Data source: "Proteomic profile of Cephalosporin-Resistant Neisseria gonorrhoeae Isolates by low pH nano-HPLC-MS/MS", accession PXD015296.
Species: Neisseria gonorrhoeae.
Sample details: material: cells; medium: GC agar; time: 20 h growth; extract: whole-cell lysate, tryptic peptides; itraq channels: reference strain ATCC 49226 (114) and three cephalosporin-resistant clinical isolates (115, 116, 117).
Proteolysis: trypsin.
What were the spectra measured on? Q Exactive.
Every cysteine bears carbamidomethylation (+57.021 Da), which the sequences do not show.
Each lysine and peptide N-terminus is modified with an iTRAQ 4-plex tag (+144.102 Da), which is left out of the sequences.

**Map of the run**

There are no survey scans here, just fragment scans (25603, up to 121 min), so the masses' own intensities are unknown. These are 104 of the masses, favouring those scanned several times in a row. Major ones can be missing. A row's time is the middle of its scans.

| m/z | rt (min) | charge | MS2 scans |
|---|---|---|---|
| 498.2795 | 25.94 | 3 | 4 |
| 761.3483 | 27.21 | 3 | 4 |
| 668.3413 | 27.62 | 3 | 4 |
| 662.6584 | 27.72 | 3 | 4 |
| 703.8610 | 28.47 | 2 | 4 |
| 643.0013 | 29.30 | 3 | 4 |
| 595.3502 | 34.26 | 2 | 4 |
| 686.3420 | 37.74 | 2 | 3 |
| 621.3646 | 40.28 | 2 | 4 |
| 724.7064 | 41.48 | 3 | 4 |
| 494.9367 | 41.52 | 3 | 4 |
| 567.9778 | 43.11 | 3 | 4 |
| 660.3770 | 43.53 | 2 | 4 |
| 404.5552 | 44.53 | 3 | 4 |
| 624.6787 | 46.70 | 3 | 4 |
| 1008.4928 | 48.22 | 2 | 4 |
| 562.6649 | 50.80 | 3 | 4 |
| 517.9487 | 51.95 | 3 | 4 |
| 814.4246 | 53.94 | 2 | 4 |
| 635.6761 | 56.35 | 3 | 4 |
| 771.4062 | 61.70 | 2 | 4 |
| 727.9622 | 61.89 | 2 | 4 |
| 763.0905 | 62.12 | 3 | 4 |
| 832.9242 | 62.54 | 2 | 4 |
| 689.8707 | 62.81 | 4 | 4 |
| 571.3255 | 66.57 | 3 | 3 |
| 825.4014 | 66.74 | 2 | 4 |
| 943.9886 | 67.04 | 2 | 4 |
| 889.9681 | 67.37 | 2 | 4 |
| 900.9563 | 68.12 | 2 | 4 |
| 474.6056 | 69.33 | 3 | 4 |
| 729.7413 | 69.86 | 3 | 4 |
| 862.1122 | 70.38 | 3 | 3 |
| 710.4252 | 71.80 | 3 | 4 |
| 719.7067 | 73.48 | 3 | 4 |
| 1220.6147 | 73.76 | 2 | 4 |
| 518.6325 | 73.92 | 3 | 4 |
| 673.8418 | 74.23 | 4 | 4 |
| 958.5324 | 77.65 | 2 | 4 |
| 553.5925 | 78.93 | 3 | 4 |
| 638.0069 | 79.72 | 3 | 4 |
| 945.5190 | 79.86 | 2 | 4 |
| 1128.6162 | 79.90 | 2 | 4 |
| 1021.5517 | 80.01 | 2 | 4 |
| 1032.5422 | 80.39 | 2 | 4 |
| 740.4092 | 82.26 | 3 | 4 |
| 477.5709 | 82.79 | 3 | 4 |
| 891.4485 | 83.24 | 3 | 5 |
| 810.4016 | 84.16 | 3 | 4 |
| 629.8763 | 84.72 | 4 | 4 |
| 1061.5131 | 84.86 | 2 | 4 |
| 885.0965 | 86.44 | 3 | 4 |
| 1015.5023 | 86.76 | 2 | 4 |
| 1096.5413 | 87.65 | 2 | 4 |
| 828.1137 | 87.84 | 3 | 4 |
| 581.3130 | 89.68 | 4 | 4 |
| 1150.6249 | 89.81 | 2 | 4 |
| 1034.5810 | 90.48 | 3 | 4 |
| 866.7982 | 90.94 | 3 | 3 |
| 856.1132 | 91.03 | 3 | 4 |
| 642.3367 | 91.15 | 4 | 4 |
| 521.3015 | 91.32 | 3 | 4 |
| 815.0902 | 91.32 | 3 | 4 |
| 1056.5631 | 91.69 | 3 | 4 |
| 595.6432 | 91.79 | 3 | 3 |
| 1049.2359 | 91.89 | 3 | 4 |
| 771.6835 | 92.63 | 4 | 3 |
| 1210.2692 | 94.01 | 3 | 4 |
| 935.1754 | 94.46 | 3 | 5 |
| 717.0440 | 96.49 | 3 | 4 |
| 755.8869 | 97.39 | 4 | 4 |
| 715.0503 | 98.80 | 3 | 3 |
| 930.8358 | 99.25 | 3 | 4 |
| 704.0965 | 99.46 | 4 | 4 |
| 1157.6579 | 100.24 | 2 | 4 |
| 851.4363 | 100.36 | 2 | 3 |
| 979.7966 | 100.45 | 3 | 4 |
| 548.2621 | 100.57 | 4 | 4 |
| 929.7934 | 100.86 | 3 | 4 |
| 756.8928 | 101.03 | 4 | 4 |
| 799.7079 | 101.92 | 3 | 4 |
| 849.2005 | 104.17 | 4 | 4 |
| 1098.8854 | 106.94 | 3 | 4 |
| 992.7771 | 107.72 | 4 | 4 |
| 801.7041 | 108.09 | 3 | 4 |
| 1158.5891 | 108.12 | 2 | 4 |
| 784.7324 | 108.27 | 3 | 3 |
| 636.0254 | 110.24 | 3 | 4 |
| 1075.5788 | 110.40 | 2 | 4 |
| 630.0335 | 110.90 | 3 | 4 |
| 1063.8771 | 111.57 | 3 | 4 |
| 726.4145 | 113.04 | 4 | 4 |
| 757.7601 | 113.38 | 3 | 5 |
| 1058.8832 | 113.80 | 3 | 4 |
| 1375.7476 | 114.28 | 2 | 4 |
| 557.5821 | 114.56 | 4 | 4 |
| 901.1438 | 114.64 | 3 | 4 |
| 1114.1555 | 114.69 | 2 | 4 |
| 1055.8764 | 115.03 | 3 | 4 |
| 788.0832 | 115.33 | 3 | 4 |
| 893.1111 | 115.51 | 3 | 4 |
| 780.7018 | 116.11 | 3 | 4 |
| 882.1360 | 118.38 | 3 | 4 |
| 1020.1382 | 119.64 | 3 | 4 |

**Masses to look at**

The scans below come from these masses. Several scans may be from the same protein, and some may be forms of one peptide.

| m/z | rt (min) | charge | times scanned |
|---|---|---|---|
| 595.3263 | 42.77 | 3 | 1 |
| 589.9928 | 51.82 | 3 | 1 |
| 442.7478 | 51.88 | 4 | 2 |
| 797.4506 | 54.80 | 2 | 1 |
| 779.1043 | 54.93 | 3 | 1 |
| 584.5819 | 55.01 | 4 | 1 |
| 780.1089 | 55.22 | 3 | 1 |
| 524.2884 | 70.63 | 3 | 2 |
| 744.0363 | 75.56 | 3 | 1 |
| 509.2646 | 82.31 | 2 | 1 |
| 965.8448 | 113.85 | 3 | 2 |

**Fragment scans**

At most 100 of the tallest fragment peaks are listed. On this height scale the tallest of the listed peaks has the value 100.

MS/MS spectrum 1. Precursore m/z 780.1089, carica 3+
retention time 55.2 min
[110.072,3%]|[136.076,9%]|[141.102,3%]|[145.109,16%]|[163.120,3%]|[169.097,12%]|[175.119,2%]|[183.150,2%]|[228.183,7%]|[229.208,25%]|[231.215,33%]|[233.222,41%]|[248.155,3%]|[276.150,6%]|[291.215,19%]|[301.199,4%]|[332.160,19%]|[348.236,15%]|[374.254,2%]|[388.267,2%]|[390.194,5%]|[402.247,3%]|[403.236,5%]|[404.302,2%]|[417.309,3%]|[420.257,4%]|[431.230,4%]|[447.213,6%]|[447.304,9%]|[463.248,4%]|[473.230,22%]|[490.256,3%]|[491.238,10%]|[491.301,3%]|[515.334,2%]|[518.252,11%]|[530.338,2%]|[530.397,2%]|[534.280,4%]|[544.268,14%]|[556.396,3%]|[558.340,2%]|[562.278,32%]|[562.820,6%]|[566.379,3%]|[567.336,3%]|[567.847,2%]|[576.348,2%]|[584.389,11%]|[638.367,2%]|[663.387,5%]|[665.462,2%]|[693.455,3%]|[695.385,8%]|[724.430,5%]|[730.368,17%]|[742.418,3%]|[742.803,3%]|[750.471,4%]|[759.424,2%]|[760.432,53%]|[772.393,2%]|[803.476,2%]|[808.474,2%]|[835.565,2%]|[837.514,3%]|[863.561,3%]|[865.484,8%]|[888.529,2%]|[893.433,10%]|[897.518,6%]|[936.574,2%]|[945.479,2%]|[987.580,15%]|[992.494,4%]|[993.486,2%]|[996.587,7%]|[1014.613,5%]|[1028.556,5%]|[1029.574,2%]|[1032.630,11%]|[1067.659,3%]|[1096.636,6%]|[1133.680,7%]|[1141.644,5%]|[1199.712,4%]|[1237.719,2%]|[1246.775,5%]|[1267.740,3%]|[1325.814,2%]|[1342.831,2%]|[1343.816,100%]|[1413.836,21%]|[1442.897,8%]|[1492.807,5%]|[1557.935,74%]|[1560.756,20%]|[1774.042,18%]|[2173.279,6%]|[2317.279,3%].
Proposed sequence: MNTAPAYVPLTKPSEVGK selected as M+3
Estimated confidence: confident
From: Uncharacterized protein (E8M63_11650, A0A1D3GCD3)
Annotated peaks: imm(Y) (136.08), int. AP-28 (141.10), cleaved tag (145.11), int. AP (169.10), a1 (248.16), b1 (276.15), y1 (291.22), int. PAY (332.16), y2 (348.24), int. TK (374.25), b2 (390.19), int. PAYV (431.23), y3 (447.30), a3 (463.25), b3-18 (473.23), b3 (491.24), a4 (534.28), b4-18 (544.27), y4-18 (558.34), b4 (562.28), y8^2+ (567.34), y4 (576.35), int. PLTK (584.39), y5 (663.39), b6 (730.37), y6-18 (742.42), y6 (760.43), y12^2+ (803.48), b7 (893.43), b8 (992.49), y7-18 (1014.61), y7 (1032.63), y8 (1133.68), y10-18 (1325.81), y10 (1343.82), y11 (1442.90), y14 (1774.04)

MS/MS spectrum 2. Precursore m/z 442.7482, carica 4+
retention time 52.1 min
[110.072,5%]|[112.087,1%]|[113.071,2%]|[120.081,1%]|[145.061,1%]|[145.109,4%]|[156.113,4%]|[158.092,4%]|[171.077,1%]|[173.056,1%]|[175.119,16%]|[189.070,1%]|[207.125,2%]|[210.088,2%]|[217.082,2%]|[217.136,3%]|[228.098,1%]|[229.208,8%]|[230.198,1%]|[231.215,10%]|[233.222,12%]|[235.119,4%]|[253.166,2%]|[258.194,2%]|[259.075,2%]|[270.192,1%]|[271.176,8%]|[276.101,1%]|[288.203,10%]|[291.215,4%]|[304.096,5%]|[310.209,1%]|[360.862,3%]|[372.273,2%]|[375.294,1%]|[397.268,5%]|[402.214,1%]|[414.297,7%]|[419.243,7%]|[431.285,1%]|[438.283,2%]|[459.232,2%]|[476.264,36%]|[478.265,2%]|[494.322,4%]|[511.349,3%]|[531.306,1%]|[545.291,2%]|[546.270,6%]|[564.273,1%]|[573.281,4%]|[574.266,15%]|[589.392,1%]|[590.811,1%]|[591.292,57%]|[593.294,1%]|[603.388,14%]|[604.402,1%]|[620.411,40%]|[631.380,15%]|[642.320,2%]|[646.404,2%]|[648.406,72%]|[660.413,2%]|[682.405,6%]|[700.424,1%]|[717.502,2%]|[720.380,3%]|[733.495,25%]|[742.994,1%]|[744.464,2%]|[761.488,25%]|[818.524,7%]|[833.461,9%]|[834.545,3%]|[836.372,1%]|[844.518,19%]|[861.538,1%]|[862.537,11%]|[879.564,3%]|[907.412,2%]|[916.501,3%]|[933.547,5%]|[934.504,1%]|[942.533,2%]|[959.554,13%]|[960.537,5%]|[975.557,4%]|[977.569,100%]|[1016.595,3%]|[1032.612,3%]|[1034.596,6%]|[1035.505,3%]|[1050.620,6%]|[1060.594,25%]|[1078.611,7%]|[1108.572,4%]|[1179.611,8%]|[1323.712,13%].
Proposed sequence: LRPHLTDTVN(+0.98)GMIR
Estimated confidence: confident
From: Uncharacterized protein (E8M63_11650, A0A1D3GCD3)
Annotated peaks: imm(H) (110.07), imm(R-17) (112.09), int. N(+0.98)G-28 (145.06), cleaved tag (145.11), y1-17 (158.09), int. N(+0.98)G (173.06), y1 (175.12), int. GM (189.07), int. PH-28 (207.13), int. TD (217.08), a1 (230.20), int. PH (235.12), b1 (258.19), y2-18 (270.19), y2-17 (271.18), y2 (288.20), int. N(+0.98)GM (304.10), b2-17 (397.27), y3-17 (402.21), b2 (414.30), y3 (419.24), y4 (476.26), b3-17 (494.32), b3 (511.35), y5-17 (574.27), y5 (591.29), a4 (620.41), b4-17 (631.38), b4 (648.41), a5 (733.50), b5-17 (744.46), b5 (761.49), a6 (834.55), b6 (862.54), b7-18 (959.55), b7-17 (960.54), b7 (977.57), a8 (1050.62), b8-18 (1060.59), b8 (1078.61)

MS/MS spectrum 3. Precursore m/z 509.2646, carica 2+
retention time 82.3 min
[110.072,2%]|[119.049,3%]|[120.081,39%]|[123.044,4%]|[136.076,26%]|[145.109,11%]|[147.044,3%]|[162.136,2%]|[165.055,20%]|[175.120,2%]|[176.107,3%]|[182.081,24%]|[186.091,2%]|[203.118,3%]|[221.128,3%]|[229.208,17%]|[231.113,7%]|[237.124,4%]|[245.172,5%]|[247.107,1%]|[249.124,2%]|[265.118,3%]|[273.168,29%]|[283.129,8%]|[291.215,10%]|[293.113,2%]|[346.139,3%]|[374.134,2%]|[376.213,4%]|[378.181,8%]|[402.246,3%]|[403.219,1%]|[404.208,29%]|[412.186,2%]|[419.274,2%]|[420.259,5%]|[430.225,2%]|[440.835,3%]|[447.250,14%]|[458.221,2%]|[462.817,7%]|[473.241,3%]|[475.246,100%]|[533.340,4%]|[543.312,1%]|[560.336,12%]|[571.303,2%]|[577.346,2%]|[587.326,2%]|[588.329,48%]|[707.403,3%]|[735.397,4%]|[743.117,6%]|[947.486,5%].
Proposed sequence: QMALFTY
Estimated confidence: confident
From: Uncharacterized protein (E8M63_11650, A0A1D3GCD3)
Annotated peaks: imm(F) (120.08), imm(Y) (136.08), cleaved tag (145.11), y1 (182.08), int. FT-28 (221.13), int. FT-18 (231.11), a1 (245.17), int. FT (249.12), y2-18 (265.12), b1 (273.17), y2 (283.13), a2 (376.21), b2 (404.21), y3-18 (412.19), a3 (447.25), b3-17 (458.22), b3 (475.25), a4 (560.34), b4-17 (571.30), b4 (588.33), a5 (707.40), b5 (735.40)

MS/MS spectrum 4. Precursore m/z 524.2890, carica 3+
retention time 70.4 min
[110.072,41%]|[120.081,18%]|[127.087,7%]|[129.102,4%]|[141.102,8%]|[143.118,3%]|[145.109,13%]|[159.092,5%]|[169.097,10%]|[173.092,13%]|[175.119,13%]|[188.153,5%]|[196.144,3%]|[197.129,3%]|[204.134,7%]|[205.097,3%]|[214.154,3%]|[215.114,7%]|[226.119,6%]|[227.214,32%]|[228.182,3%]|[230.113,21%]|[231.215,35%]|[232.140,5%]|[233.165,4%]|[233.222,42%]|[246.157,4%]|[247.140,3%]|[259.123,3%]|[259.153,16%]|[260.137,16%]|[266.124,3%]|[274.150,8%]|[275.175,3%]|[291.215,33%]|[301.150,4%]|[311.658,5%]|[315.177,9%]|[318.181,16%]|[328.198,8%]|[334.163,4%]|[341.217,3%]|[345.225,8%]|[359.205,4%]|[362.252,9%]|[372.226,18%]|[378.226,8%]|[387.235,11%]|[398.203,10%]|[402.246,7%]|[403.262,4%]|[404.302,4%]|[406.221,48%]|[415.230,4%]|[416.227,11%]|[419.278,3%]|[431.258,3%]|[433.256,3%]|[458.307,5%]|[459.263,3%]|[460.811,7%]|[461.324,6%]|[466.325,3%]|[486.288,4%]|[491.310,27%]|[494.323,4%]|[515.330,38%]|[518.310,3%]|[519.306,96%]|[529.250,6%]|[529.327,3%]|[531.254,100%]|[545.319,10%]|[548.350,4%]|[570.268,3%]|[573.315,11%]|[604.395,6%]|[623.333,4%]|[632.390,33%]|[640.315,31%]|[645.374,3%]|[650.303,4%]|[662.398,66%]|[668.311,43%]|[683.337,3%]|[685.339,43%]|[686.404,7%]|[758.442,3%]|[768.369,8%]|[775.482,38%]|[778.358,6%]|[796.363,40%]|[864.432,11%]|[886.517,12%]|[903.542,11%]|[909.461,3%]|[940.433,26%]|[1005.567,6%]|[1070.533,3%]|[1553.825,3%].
Proposed sequence: DVGDHQLFGILGR
Estimated confidence: confident
From: CsgG-like lipoprotein (ESCNG_50046, A0AB74E7P5)
Annotated peaks: imm(H) (110.07), imm(F) (120.08), cleaved tag (145.11), y1 (175.12), y2-17 (215.11), y2 (232.14), b1 (260.14), int. LFG (318.18), y3-17 (328.20), int. GILG (341.22), y3 (345.23), b2 (359.21), b3 (416.23), y4 (458.31), y5 (515.33), b4 (531.25), a5 (640.32), y6-17 (645.37), b5-18 (650.30), y6 (662.40), b5 (668.31), y7 (775.48), b6-18 (778.36), y8-17 (886.52), y8 (903.54), b7 (909.46)

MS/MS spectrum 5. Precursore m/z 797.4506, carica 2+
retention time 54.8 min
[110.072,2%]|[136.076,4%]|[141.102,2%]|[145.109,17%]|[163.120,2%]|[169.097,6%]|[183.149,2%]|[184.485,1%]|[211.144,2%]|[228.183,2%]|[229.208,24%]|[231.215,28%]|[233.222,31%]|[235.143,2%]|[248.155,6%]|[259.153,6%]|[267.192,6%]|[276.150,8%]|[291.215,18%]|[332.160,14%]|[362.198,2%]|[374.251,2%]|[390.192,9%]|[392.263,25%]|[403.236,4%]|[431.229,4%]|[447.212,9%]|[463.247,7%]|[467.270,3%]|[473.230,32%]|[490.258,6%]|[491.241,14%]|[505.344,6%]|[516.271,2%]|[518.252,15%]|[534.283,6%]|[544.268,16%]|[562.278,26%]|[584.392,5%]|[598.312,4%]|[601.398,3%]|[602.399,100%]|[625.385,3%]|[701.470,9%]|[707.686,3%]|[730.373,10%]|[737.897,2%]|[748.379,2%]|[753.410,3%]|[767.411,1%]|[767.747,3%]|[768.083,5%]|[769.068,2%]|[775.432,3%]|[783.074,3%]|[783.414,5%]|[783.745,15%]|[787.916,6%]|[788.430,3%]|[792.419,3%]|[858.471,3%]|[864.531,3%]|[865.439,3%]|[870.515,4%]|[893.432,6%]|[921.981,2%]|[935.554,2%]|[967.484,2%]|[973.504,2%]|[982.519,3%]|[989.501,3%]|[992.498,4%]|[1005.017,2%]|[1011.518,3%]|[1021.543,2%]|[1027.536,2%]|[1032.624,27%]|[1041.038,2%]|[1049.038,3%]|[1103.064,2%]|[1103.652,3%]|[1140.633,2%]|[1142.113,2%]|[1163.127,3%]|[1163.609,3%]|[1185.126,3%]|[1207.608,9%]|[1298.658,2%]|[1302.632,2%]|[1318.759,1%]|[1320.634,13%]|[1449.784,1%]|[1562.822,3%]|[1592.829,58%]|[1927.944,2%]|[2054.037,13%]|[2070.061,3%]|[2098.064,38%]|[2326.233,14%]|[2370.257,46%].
Proposed sequence: MNTAPAYVPLTK
Estimated confidence: confident
From: Uncharacterized protein (E8M63_11650, A0A1D3GCD3)
Annotated peaks: imm(Y) (136.08), int. AP-28 (141.10), cleaved tag (145.11), int. AP (169.10), int. PL-28 (183.15), int. PL (211.14), a1 (248.16), b1 (276.15), y1 (291.22), int. PAY (332.16), a2 (362.20), y2-18 (374.25), b2 (390.19), y2 (392.26), int. PAYV (431.23), a3 (463.25), b3-18 (473.23), b3 (491.24), y3 (505.34), a4 (534.28), b4-18 (544.27), b4 (562.28), y4-18 (584.39), y4 (602.40), y5 (701.47), b6 (730.37), y6 (864.53), a7 (865.44), b7 (893.43), b8 (992.50), y8 (1032.62), y9 (1103.65), y11 (1318.76)

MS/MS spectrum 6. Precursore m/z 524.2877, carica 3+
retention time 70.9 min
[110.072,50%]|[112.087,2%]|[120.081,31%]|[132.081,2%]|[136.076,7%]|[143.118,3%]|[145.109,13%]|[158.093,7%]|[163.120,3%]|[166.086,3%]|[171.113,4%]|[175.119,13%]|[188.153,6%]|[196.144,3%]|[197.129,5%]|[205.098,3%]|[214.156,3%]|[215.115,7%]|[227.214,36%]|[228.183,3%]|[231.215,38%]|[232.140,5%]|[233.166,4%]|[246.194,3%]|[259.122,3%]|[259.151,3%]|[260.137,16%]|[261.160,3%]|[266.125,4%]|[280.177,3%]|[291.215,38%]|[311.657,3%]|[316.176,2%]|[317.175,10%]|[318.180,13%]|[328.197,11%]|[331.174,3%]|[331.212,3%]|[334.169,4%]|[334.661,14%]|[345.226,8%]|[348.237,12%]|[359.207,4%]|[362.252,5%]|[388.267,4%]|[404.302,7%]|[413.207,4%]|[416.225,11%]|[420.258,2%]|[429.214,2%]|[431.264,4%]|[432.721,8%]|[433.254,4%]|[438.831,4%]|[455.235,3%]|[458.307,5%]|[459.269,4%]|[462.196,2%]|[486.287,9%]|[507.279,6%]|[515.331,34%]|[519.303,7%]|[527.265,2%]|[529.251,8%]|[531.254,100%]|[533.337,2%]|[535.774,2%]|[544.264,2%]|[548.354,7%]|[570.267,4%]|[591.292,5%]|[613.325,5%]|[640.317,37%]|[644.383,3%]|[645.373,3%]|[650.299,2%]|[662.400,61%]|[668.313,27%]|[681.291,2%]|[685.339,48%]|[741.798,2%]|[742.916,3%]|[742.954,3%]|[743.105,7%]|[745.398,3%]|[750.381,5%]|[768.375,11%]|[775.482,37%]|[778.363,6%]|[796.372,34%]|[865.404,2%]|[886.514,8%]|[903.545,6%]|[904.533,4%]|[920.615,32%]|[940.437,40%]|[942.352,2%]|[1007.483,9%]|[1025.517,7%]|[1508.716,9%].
The same precursor as scan 4. The peaks in common include that scan's y1, y2, y3, y4, y5, y6, y7 and y8.
Proposed sequence: DVGDHQLFGILGR
Estimated confidence: confident
From: CsgG-like lipoprotein (ESCNG_50046, A0AB74E7P5)
Annotated peaks: imm(H) (110.07), imm(R-17) (112.09), imm(F) (120.08), int. GI-28 (143.12), cleaved tag (145.11), y1-17 (158.09), int. GI (171.11), y1 (175.12), int. FG (205.10), y2-17 (215.12), y2 (232.14), int. LF-28 (233.17), b1 (260.14), int. LF (261.16), int. HQ (266.13), int. LFG (318.18), y3-17 (328.20), a2 (331.21), b5^2+ (334.66), y3 (345.23), b2 (359.21), b3 (416.23), int. LFGI (431.26), b7^2+ (455.24), y4 (458.31), y5 (515.33), b4 (531.25), a5 (640.32), y6-17 (645.37), b5-18 (650.30), y6 (662.40), b5 (668.31), a6 (768.38), y7 (775.48), b6-18 (778.36), b6 (796.37), y8-17 (886.51), y8 (903.55)

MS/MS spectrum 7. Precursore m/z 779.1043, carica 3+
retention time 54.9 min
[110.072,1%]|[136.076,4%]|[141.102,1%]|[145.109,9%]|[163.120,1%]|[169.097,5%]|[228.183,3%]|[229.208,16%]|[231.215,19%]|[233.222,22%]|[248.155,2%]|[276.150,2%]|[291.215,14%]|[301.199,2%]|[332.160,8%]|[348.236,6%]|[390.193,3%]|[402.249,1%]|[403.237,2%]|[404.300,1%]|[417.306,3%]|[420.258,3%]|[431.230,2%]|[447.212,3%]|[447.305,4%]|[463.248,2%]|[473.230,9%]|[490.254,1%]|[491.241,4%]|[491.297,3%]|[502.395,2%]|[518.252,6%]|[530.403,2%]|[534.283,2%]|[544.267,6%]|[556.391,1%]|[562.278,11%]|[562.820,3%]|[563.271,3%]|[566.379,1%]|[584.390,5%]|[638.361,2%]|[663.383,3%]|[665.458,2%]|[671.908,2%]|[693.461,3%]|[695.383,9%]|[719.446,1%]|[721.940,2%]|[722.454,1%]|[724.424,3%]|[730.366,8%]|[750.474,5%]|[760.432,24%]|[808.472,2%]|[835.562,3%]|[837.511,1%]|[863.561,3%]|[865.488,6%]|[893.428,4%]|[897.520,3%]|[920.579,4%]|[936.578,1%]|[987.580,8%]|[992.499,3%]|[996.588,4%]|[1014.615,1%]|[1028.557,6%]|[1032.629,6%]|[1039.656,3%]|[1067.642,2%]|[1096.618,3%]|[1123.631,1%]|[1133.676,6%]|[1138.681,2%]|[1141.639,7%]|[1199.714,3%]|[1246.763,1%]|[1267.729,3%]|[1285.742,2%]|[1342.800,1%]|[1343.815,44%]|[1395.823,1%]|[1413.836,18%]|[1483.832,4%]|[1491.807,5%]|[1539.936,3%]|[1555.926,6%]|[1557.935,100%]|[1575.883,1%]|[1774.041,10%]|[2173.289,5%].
Relative to scan 5, this peptide measures about 741.40 Da heavier. Shared peaks include that scan's b1, b2, b3, b4, b6, b7, b8 and y1. Moved by the same mass: that scan's y2 to 1133.68 (y8 here), y3 to 1246.76 (y9 here), y4 to 1343.82 (y10 here), y8 to 1774.04 (y14 here).
Proposed sequence: MNTAPAYVPLTKPSEVGK
Estimated confidence: confident
From: Uncharacterized protein (E8M63_11650, A0A1D3GCD3)
Annotated peaks: imm(Y) (136.08), cleaved tag (145.11), a1 (248.16), b1 (276.15), y1 (291.22), int. PAY (332.16), y2 (348.24), b2 (390.19), int. PAYV (431.23), y3 (447.31), a3 (463.25), b3-18 (473.23), b3 (491.24), a4 (534.28), b4-18 (544.27), b4 (562.28), int. PLTK (584.39), y5 (663.38), y11^2+ (721.94), b6 (730.37), y6 (760.43), b7 (893.43), b8 (992.50), y7-18 (1014.62), y7 (1032.63), y8 (1133.68), y9 (1246.76), y10 (1343.82), b12 (1575.88), y14 (1774.04)
Another precursor seems to contribute: KLYGIGFAEK [z=2] - y2 (420.26), y3 (491.30), y4 (638.36), y5 (695.38), b4 (750.47), y6 (808.47), b5 (863.56), y7 (865.49), b6 (920.58), y8 (1028.56), b7 (1067.64), b8 (1138.68), y9 (1141.64), b9 (1267.73)

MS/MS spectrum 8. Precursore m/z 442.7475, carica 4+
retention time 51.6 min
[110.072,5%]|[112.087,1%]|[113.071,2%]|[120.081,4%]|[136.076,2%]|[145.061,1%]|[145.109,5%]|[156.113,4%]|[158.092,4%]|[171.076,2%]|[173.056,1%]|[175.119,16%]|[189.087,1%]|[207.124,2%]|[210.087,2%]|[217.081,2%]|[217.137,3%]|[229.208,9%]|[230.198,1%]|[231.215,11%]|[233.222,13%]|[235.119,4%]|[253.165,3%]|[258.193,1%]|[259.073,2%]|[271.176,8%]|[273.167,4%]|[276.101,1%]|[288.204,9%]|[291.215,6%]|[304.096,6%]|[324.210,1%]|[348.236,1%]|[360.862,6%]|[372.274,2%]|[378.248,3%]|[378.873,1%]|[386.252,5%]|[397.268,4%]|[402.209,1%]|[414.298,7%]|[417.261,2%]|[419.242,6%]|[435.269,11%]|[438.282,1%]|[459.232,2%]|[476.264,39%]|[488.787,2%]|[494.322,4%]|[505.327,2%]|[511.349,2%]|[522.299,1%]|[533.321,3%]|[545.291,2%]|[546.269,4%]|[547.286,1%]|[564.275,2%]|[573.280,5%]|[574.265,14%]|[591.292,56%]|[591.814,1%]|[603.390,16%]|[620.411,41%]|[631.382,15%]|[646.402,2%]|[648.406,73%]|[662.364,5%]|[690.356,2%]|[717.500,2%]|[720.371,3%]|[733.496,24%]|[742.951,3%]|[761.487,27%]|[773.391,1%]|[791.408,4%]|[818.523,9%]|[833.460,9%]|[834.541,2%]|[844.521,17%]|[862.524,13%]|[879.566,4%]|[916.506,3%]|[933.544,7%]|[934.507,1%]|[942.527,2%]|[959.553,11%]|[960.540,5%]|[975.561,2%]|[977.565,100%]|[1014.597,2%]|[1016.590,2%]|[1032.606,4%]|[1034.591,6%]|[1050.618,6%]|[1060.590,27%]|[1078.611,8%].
Same precursor as scan 2. Shared peaks include scan 2's b5, b7, b8, y1, y2, y3, y4 and y5.
Proposed sequence: LRPHLTDTVN(+0.98)GMIR
Estimated confidence: confident
From: Uncharacterized protein (E8M63_11650, A0A1D3GCD3)
Annotated peaks: imm(H) (110.07), imm(R-17) (112.09), int. N(+0.98)G-28 (145.06), cleaved tag (145.11), y1-17 (158.09), int. N(+0.98)G (173.06), y1 (175.12), int. TD-28 (189.09), int. PH-28 (207.12), int. TD (217.08), a1 (230.20), int. PH (235.12), b1 (258.19), y2-17 (271.18), y2 (288.20), int. N(+0.98)GM (304.10), b2-17 (397.27), b2 (414.30), y3 (419.24), y4 (476.26), b3-17 (494.32), b3 (511.35), int. PHLTD (564.28), y5-17 (574.27), y5 (591.29), a4 (620.41), b4-17 (631.38), b4 (648.41), y6 (690.36), a5 (733.50), b5 (761.49), y7-18 (773.39), y7 (791.41), b6-18 (844.52), b7-18 (959.55), b7-17 (960.54), b7 (977.57), a8 (1050.62), b8 (1078.61)

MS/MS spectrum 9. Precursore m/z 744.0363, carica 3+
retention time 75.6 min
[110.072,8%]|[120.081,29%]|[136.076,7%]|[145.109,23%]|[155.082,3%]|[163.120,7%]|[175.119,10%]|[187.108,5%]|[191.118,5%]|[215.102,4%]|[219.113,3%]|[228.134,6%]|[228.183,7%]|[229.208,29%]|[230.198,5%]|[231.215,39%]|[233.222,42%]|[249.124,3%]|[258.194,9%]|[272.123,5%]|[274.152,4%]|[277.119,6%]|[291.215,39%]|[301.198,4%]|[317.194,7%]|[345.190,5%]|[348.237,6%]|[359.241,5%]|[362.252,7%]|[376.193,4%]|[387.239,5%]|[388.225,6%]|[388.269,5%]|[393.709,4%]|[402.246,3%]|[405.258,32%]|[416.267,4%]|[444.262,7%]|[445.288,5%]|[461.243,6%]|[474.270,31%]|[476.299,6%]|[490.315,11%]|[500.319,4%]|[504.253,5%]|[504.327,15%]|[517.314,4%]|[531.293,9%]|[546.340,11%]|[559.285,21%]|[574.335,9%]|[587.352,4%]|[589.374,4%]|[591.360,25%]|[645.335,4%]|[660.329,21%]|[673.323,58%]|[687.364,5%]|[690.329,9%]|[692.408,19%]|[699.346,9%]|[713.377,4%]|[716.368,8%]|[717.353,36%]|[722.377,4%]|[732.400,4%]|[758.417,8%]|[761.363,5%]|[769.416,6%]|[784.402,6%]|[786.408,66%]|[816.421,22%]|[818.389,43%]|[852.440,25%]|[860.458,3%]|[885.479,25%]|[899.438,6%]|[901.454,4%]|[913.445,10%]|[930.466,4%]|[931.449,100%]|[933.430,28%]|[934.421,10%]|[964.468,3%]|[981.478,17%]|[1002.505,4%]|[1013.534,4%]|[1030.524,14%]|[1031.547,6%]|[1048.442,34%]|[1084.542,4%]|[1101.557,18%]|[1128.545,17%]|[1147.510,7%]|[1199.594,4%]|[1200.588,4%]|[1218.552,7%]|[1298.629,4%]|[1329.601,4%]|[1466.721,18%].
Proposed sequence: EAVDNLVQAVDNGAWQSNR
Estimated confidence: confident
From: CsgG-like lipoprotein (ESCNG_50046, A0AB74E7P5)
Annotated peaks: cleaved tag (145.11), y1 (175.12), b1 (274.15), a2 (317.19), b2 (345.19), y3 (376.19), a3 (416.27), b3 (444.26), y4 (504.25), b4 (559.29), a5 (645.34), b5 (673.32), y5 (690.33), a6 (758.42), y6 (761.36), b6 (786.41), y7 (818.39), b7 (885.48), b8 (1013.53)

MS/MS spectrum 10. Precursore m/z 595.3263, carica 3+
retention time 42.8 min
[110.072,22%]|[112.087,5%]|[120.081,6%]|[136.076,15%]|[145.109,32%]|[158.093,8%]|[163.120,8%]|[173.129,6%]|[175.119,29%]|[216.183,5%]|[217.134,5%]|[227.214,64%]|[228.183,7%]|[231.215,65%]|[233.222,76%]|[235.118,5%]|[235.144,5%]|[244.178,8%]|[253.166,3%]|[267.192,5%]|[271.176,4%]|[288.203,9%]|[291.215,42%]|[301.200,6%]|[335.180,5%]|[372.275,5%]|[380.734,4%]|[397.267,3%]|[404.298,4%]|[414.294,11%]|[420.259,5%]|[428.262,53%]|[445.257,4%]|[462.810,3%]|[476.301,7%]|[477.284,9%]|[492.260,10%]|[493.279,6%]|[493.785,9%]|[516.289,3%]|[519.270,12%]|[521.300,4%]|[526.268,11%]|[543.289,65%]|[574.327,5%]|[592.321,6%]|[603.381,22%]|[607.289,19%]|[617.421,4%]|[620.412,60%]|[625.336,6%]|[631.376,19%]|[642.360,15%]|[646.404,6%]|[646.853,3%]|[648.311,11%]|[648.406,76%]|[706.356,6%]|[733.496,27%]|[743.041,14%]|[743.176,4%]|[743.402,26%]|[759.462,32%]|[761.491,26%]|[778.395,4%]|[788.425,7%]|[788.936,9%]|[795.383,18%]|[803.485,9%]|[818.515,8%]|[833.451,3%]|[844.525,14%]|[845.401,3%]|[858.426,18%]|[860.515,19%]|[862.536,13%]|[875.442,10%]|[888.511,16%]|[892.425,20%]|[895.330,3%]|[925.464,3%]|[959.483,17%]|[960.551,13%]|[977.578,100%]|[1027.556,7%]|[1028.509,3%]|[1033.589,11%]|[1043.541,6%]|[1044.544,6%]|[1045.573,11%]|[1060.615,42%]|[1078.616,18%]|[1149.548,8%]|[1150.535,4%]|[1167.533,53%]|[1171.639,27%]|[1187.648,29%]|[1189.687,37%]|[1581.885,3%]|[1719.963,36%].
Compared with scan 2, this peptide measures about 15.99 Da heavier. Shared peaks include scan 2's b2, b4, b5, b6, b8, y1 and y2. Moved by the same mass: that scan's y4 to 492.26, y5 to 607.29.
Proposed sequence: LRPHLTDTVN(+0.98)GM(+15.99)IR
Estimated confidence: confident
From: Uncharacterized protein (E8M63_11650, A0A1D3GCD3)
Annotated peaks: imm(H) (110.07), imm(R-17) (112.09), cleaved tag (145.11), y1-17 (158.09), y1 (175.12), y2-17 (271.18), y2 (288.20), b2-17 (397.27), b2 (414.29), y4-64 (428.26), y4 (492.26), y5-64 (543.29), y5 (607.29), a4 (620.41), b4-17 (631.38), y6-64 (642.36), b10^2+ (646.85), b4 (648.41), y6 (706.36), a5 (733.50), y7-64 (743.40), b5 (761.49), b6-18 (844.53), y8-64 (858.43), b6 (862.54), y9-64 (959.48), b8 (1078.62)

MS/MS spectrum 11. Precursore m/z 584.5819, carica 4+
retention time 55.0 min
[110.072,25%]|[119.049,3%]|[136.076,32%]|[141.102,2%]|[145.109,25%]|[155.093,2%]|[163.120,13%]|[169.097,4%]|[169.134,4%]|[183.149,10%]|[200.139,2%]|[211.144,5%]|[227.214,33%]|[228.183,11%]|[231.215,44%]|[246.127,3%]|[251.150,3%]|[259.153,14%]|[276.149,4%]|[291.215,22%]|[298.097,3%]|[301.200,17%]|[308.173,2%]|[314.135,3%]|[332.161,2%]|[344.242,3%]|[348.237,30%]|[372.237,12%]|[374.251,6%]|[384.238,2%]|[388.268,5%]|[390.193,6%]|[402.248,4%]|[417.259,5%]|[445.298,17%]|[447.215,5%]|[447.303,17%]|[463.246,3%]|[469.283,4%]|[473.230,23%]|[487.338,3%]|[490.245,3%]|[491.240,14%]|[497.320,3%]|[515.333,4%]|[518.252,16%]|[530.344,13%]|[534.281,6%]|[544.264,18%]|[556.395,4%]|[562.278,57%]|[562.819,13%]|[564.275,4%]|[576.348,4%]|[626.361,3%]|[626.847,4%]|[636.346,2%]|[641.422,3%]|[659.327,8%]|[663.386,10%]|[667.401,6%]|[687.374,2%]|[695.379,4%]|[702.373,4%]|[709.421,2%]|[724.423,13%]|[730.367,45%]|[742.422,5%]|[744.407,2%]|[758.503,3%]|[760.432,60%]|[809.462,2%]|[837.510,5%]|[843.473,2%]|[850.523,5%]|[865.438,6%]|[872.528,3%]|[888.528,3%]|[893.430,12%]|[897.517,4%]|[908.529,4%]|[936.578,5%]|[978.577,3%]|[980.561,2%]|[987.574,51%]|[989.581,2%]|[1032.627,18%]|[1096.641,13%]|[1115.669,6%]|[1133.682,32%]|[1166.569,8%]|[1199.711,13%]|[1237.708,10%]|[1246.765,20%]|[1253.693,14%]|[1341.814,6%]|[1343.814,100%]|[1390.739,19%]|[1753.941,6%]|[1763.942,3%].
Same neutral mass as scan 7, in a different charge state and at about the same time. Shared peaks include scan 7's y2, y3, y5, y6, y7, y8, y9 and y10.
Proposed sequence: MNTAPAYVPLTKPSEVGK
Estimated confidence: confident
From: Uncharacterized protein (E8M63_11650, A0A1D3GCD3)
Annotated peaks: imm(Y) (136.08), int. AP-28 (141.10), cleaved tag (145.11), int. AP (169.10), int. PL-28 (183.15), int. PL (211.14), b1 (276.15), y1 (291.22), int. PSE (314.14), int. PAY (332.16), y2 (348.24), int. TK (374.25), b2 (390.19), y3 (447.30), a3 (463.25), b3-18 (473.23), int. LTK (487.34), b3 (491.24), a4 (534.28), b4-18 (544.26), b4 (562.28), y4 (576.35), b5 (659.33), y5 (663.39), a6 (702.37), b6 (730.37), y6-18 (742.42), y6 (760.43), a7 (865.44), b7 (893.43), y7 (1032.63), y8-18 (1115.67), y8 (1133.68), y9 (1246.77), y10 (1343.81)

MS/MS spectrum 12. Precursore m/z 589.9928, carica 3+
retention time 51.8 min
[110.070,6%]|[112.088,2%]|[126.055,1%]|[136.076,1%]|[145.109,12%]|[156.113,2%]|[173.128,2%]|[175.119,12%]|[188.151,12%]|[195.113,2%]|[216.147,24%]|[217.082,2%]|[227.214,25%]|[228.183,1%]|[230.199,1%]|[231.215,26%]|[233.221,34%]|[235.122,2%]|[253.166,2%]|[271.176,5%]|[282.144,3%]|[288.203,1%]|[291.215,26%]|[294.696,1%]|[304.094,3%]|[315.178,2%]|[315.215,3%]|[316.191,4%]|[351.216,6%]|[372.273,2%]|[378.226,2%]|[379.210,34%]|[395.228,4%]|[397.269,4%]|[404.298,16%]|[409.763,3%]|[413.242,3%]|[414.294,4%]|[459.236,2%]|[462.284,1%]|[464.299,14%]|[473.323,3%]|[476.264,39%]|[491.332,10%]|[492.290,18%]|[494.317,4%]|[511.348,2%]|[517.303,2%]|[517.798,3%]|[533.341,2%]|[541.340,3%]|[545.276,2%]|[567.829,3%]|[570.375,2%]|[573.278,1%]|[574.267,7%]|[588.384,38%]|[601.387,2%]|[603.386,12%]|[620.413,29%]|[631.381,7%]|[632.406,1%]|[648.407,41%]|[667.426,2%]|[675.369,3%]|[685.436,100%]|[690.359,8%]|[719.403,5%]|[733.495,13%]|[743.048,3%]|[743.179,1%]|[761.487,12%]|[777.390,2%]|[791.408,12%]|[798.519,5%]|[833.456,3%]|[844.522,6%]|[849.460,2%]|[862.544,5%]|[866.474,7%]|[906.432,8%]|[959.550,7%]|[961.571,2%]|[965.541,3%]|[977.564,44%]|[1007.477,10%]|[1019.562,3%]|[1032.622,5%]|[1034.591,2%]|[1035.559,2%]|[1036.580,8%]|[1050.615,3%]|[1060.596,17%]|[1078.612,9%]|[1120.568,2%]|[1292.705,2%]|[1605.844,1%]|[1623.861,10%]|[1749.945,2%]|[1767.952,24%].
Same neutral mass as scan 8, in a different charge state and at about the same time. Shared peaks include scan 8's b5, b7, b8, y1, y2, y4, y6 and y7.
Proposed sequence: LRPHLTDTVN(+0.98)GMIR
Estimated confidence: confident
From: Uncharacterized protein (E8M63_11650, A0A1D3GCD3)
Annotated peaks: imm(H) (110.07), imm(R-17) (112.09), cleaved tag (145.11), y1 (175.12), a1 (230.20), y2-17 (271.18), y2 (288.20), int. N(+0.98)GM (304.09), b4-17^2+ (316.19), b2-17 (397.27), b2 (414.29), y4-17 (459.24), y4 (476.26), b3-17 (494.32), b3 (511.35), y5-17 (574.27), a4 (620.41), b4-17 (631.38), b4 (648.41), b11^2+ (675.37), y6 (690.36), a5 (733.50), b5 (761.49), y7 (791.41), b6-18 (844.52), b6 (862.54), y8 (906.43), b7-18 (959.55), b7 (977.56), y9 (1007.48), a8 (1050.62), b8-18 (1060.60), b8 (1078.61), y10 (1120.57), b10 (1292.71)

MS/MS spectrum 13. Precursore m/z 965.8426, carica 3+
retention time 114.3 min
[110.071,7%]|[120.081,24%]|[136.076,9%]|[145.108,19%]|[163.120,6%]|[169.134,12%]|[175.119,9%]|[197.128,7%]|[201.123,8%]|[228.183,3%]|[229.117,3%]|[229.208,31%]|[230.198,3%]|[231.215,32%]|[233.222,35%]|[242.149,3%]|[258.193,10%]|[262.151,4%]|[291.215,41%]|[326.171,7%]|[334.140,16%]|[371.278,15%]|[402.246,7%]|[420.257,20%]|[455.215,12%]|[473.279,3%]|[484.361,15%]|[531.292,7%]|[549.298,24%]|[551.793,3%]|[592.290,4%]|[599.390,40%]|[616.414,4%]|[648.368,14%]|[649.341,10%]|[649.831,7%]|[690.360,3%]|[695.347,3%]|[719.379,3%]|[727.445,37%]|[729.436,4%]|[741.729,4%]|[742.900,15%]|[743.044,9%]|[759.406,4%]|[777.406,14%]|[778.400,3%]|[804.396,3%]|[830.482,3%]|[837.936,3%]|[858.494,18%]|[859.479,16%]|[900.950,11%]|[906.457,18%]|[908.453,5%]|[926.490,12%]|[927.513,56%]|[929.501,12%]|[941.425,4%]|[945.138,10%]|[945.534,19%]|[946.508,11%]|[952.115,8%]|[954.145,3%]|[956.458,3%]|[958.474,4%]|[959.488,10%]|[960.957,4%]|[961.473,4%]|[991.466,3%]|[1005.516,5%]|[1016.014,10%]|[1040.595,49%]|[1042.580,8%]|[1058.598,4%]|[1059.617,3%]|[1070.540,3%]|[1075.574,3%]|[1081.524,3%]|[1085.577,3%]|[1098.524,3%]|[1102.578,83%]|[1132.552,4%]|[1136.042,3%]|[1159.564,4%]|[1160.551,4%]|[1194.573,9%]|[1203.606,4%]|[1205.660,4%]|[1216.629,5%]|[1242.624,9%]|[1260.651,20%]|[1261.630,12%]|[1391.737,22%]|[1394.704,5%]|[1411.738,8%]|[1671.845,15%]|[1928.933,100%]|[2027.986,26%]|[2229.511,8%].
Proposed sequence: no reliable match
Several fragments fit a peptide of similar m/z: ILIDQMSIFADLQGTPVEEVEEK [z=3] - y1 (291.22), b2 (371.28), y2 (420.26), b3 (484.36), y3 (549.30), b4 (599.39), y4 (648.37), b5 (727.45), y5 (777.41), y6 (906.46), y7 (1005.52), b8 (1058.60), y8 (1102.58), y10 (1260.65), b11 (1391.74)

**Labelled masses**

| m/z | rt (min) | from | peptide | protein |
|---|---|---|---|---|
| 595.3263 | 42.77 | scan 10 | LRPHLTDTVN(+0.98)GM(+15.99)IR | Uncharacterized protein (A0A1D3GCD3) |
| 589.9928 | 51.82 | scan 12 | LRPHLTDTVN(+0.98)GMIR | Uncharacterized protein (A0A1D3GCD3) |
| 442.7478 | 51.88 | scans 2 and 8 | LRPHLTDTVN(+0.98)GMIR | Uncharacterized protein (A0A1D3GCD3) |
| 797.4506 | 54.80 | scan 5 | MNTAPAYVPLTK | Uncharacterized protein (A0A1D3GCD3) |
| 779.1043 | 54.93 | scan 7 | MNTAPAYVPLTKPSEVGK | Uncharacterized protein (A0A1D3GCD3) |
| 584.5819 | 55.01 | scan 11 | MNTAPAYVPLTKPSEVGK | Uncharacterized protein (A0A1D3GCD3) |
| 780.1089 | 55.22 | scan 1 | MNTAPAYVPLTKPSEVGK selected as M+3 | Uncharacterized protein (A0A1D3GCD3) |
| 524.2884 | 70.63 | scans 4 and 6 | DVGDHQLFGILGR | CsgG-like lipoprotein (A0AB74E7P5) |
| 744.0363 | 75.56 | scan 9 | EAVDNLVQAVDNGAWQSNR | CsgG-like lipoprotein (A0AB74E7P5) |
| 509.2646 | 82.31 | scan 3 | QMALFTY | Uncharacterized protein (A0A1D3GCD3) |
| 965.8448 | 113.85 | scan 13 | unknown | - |

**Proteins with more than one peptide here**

- Scans 1, 2, 3, 5, 7, 8, 10, 11 and 12: 4 peptides of Uncharacterized protein (E8M63_11650, A0A1D3GCD3). These scans cover residues 25-42, 194-207 and 213-219 of its 256 residues.
- Scans 4, 6 and 9: 2 peptides of CsgG-like lipoprotein (ESCNG_50046, A0AB74E7P5). These scans cover residues 130-142 and 205-223 of its 223 residues.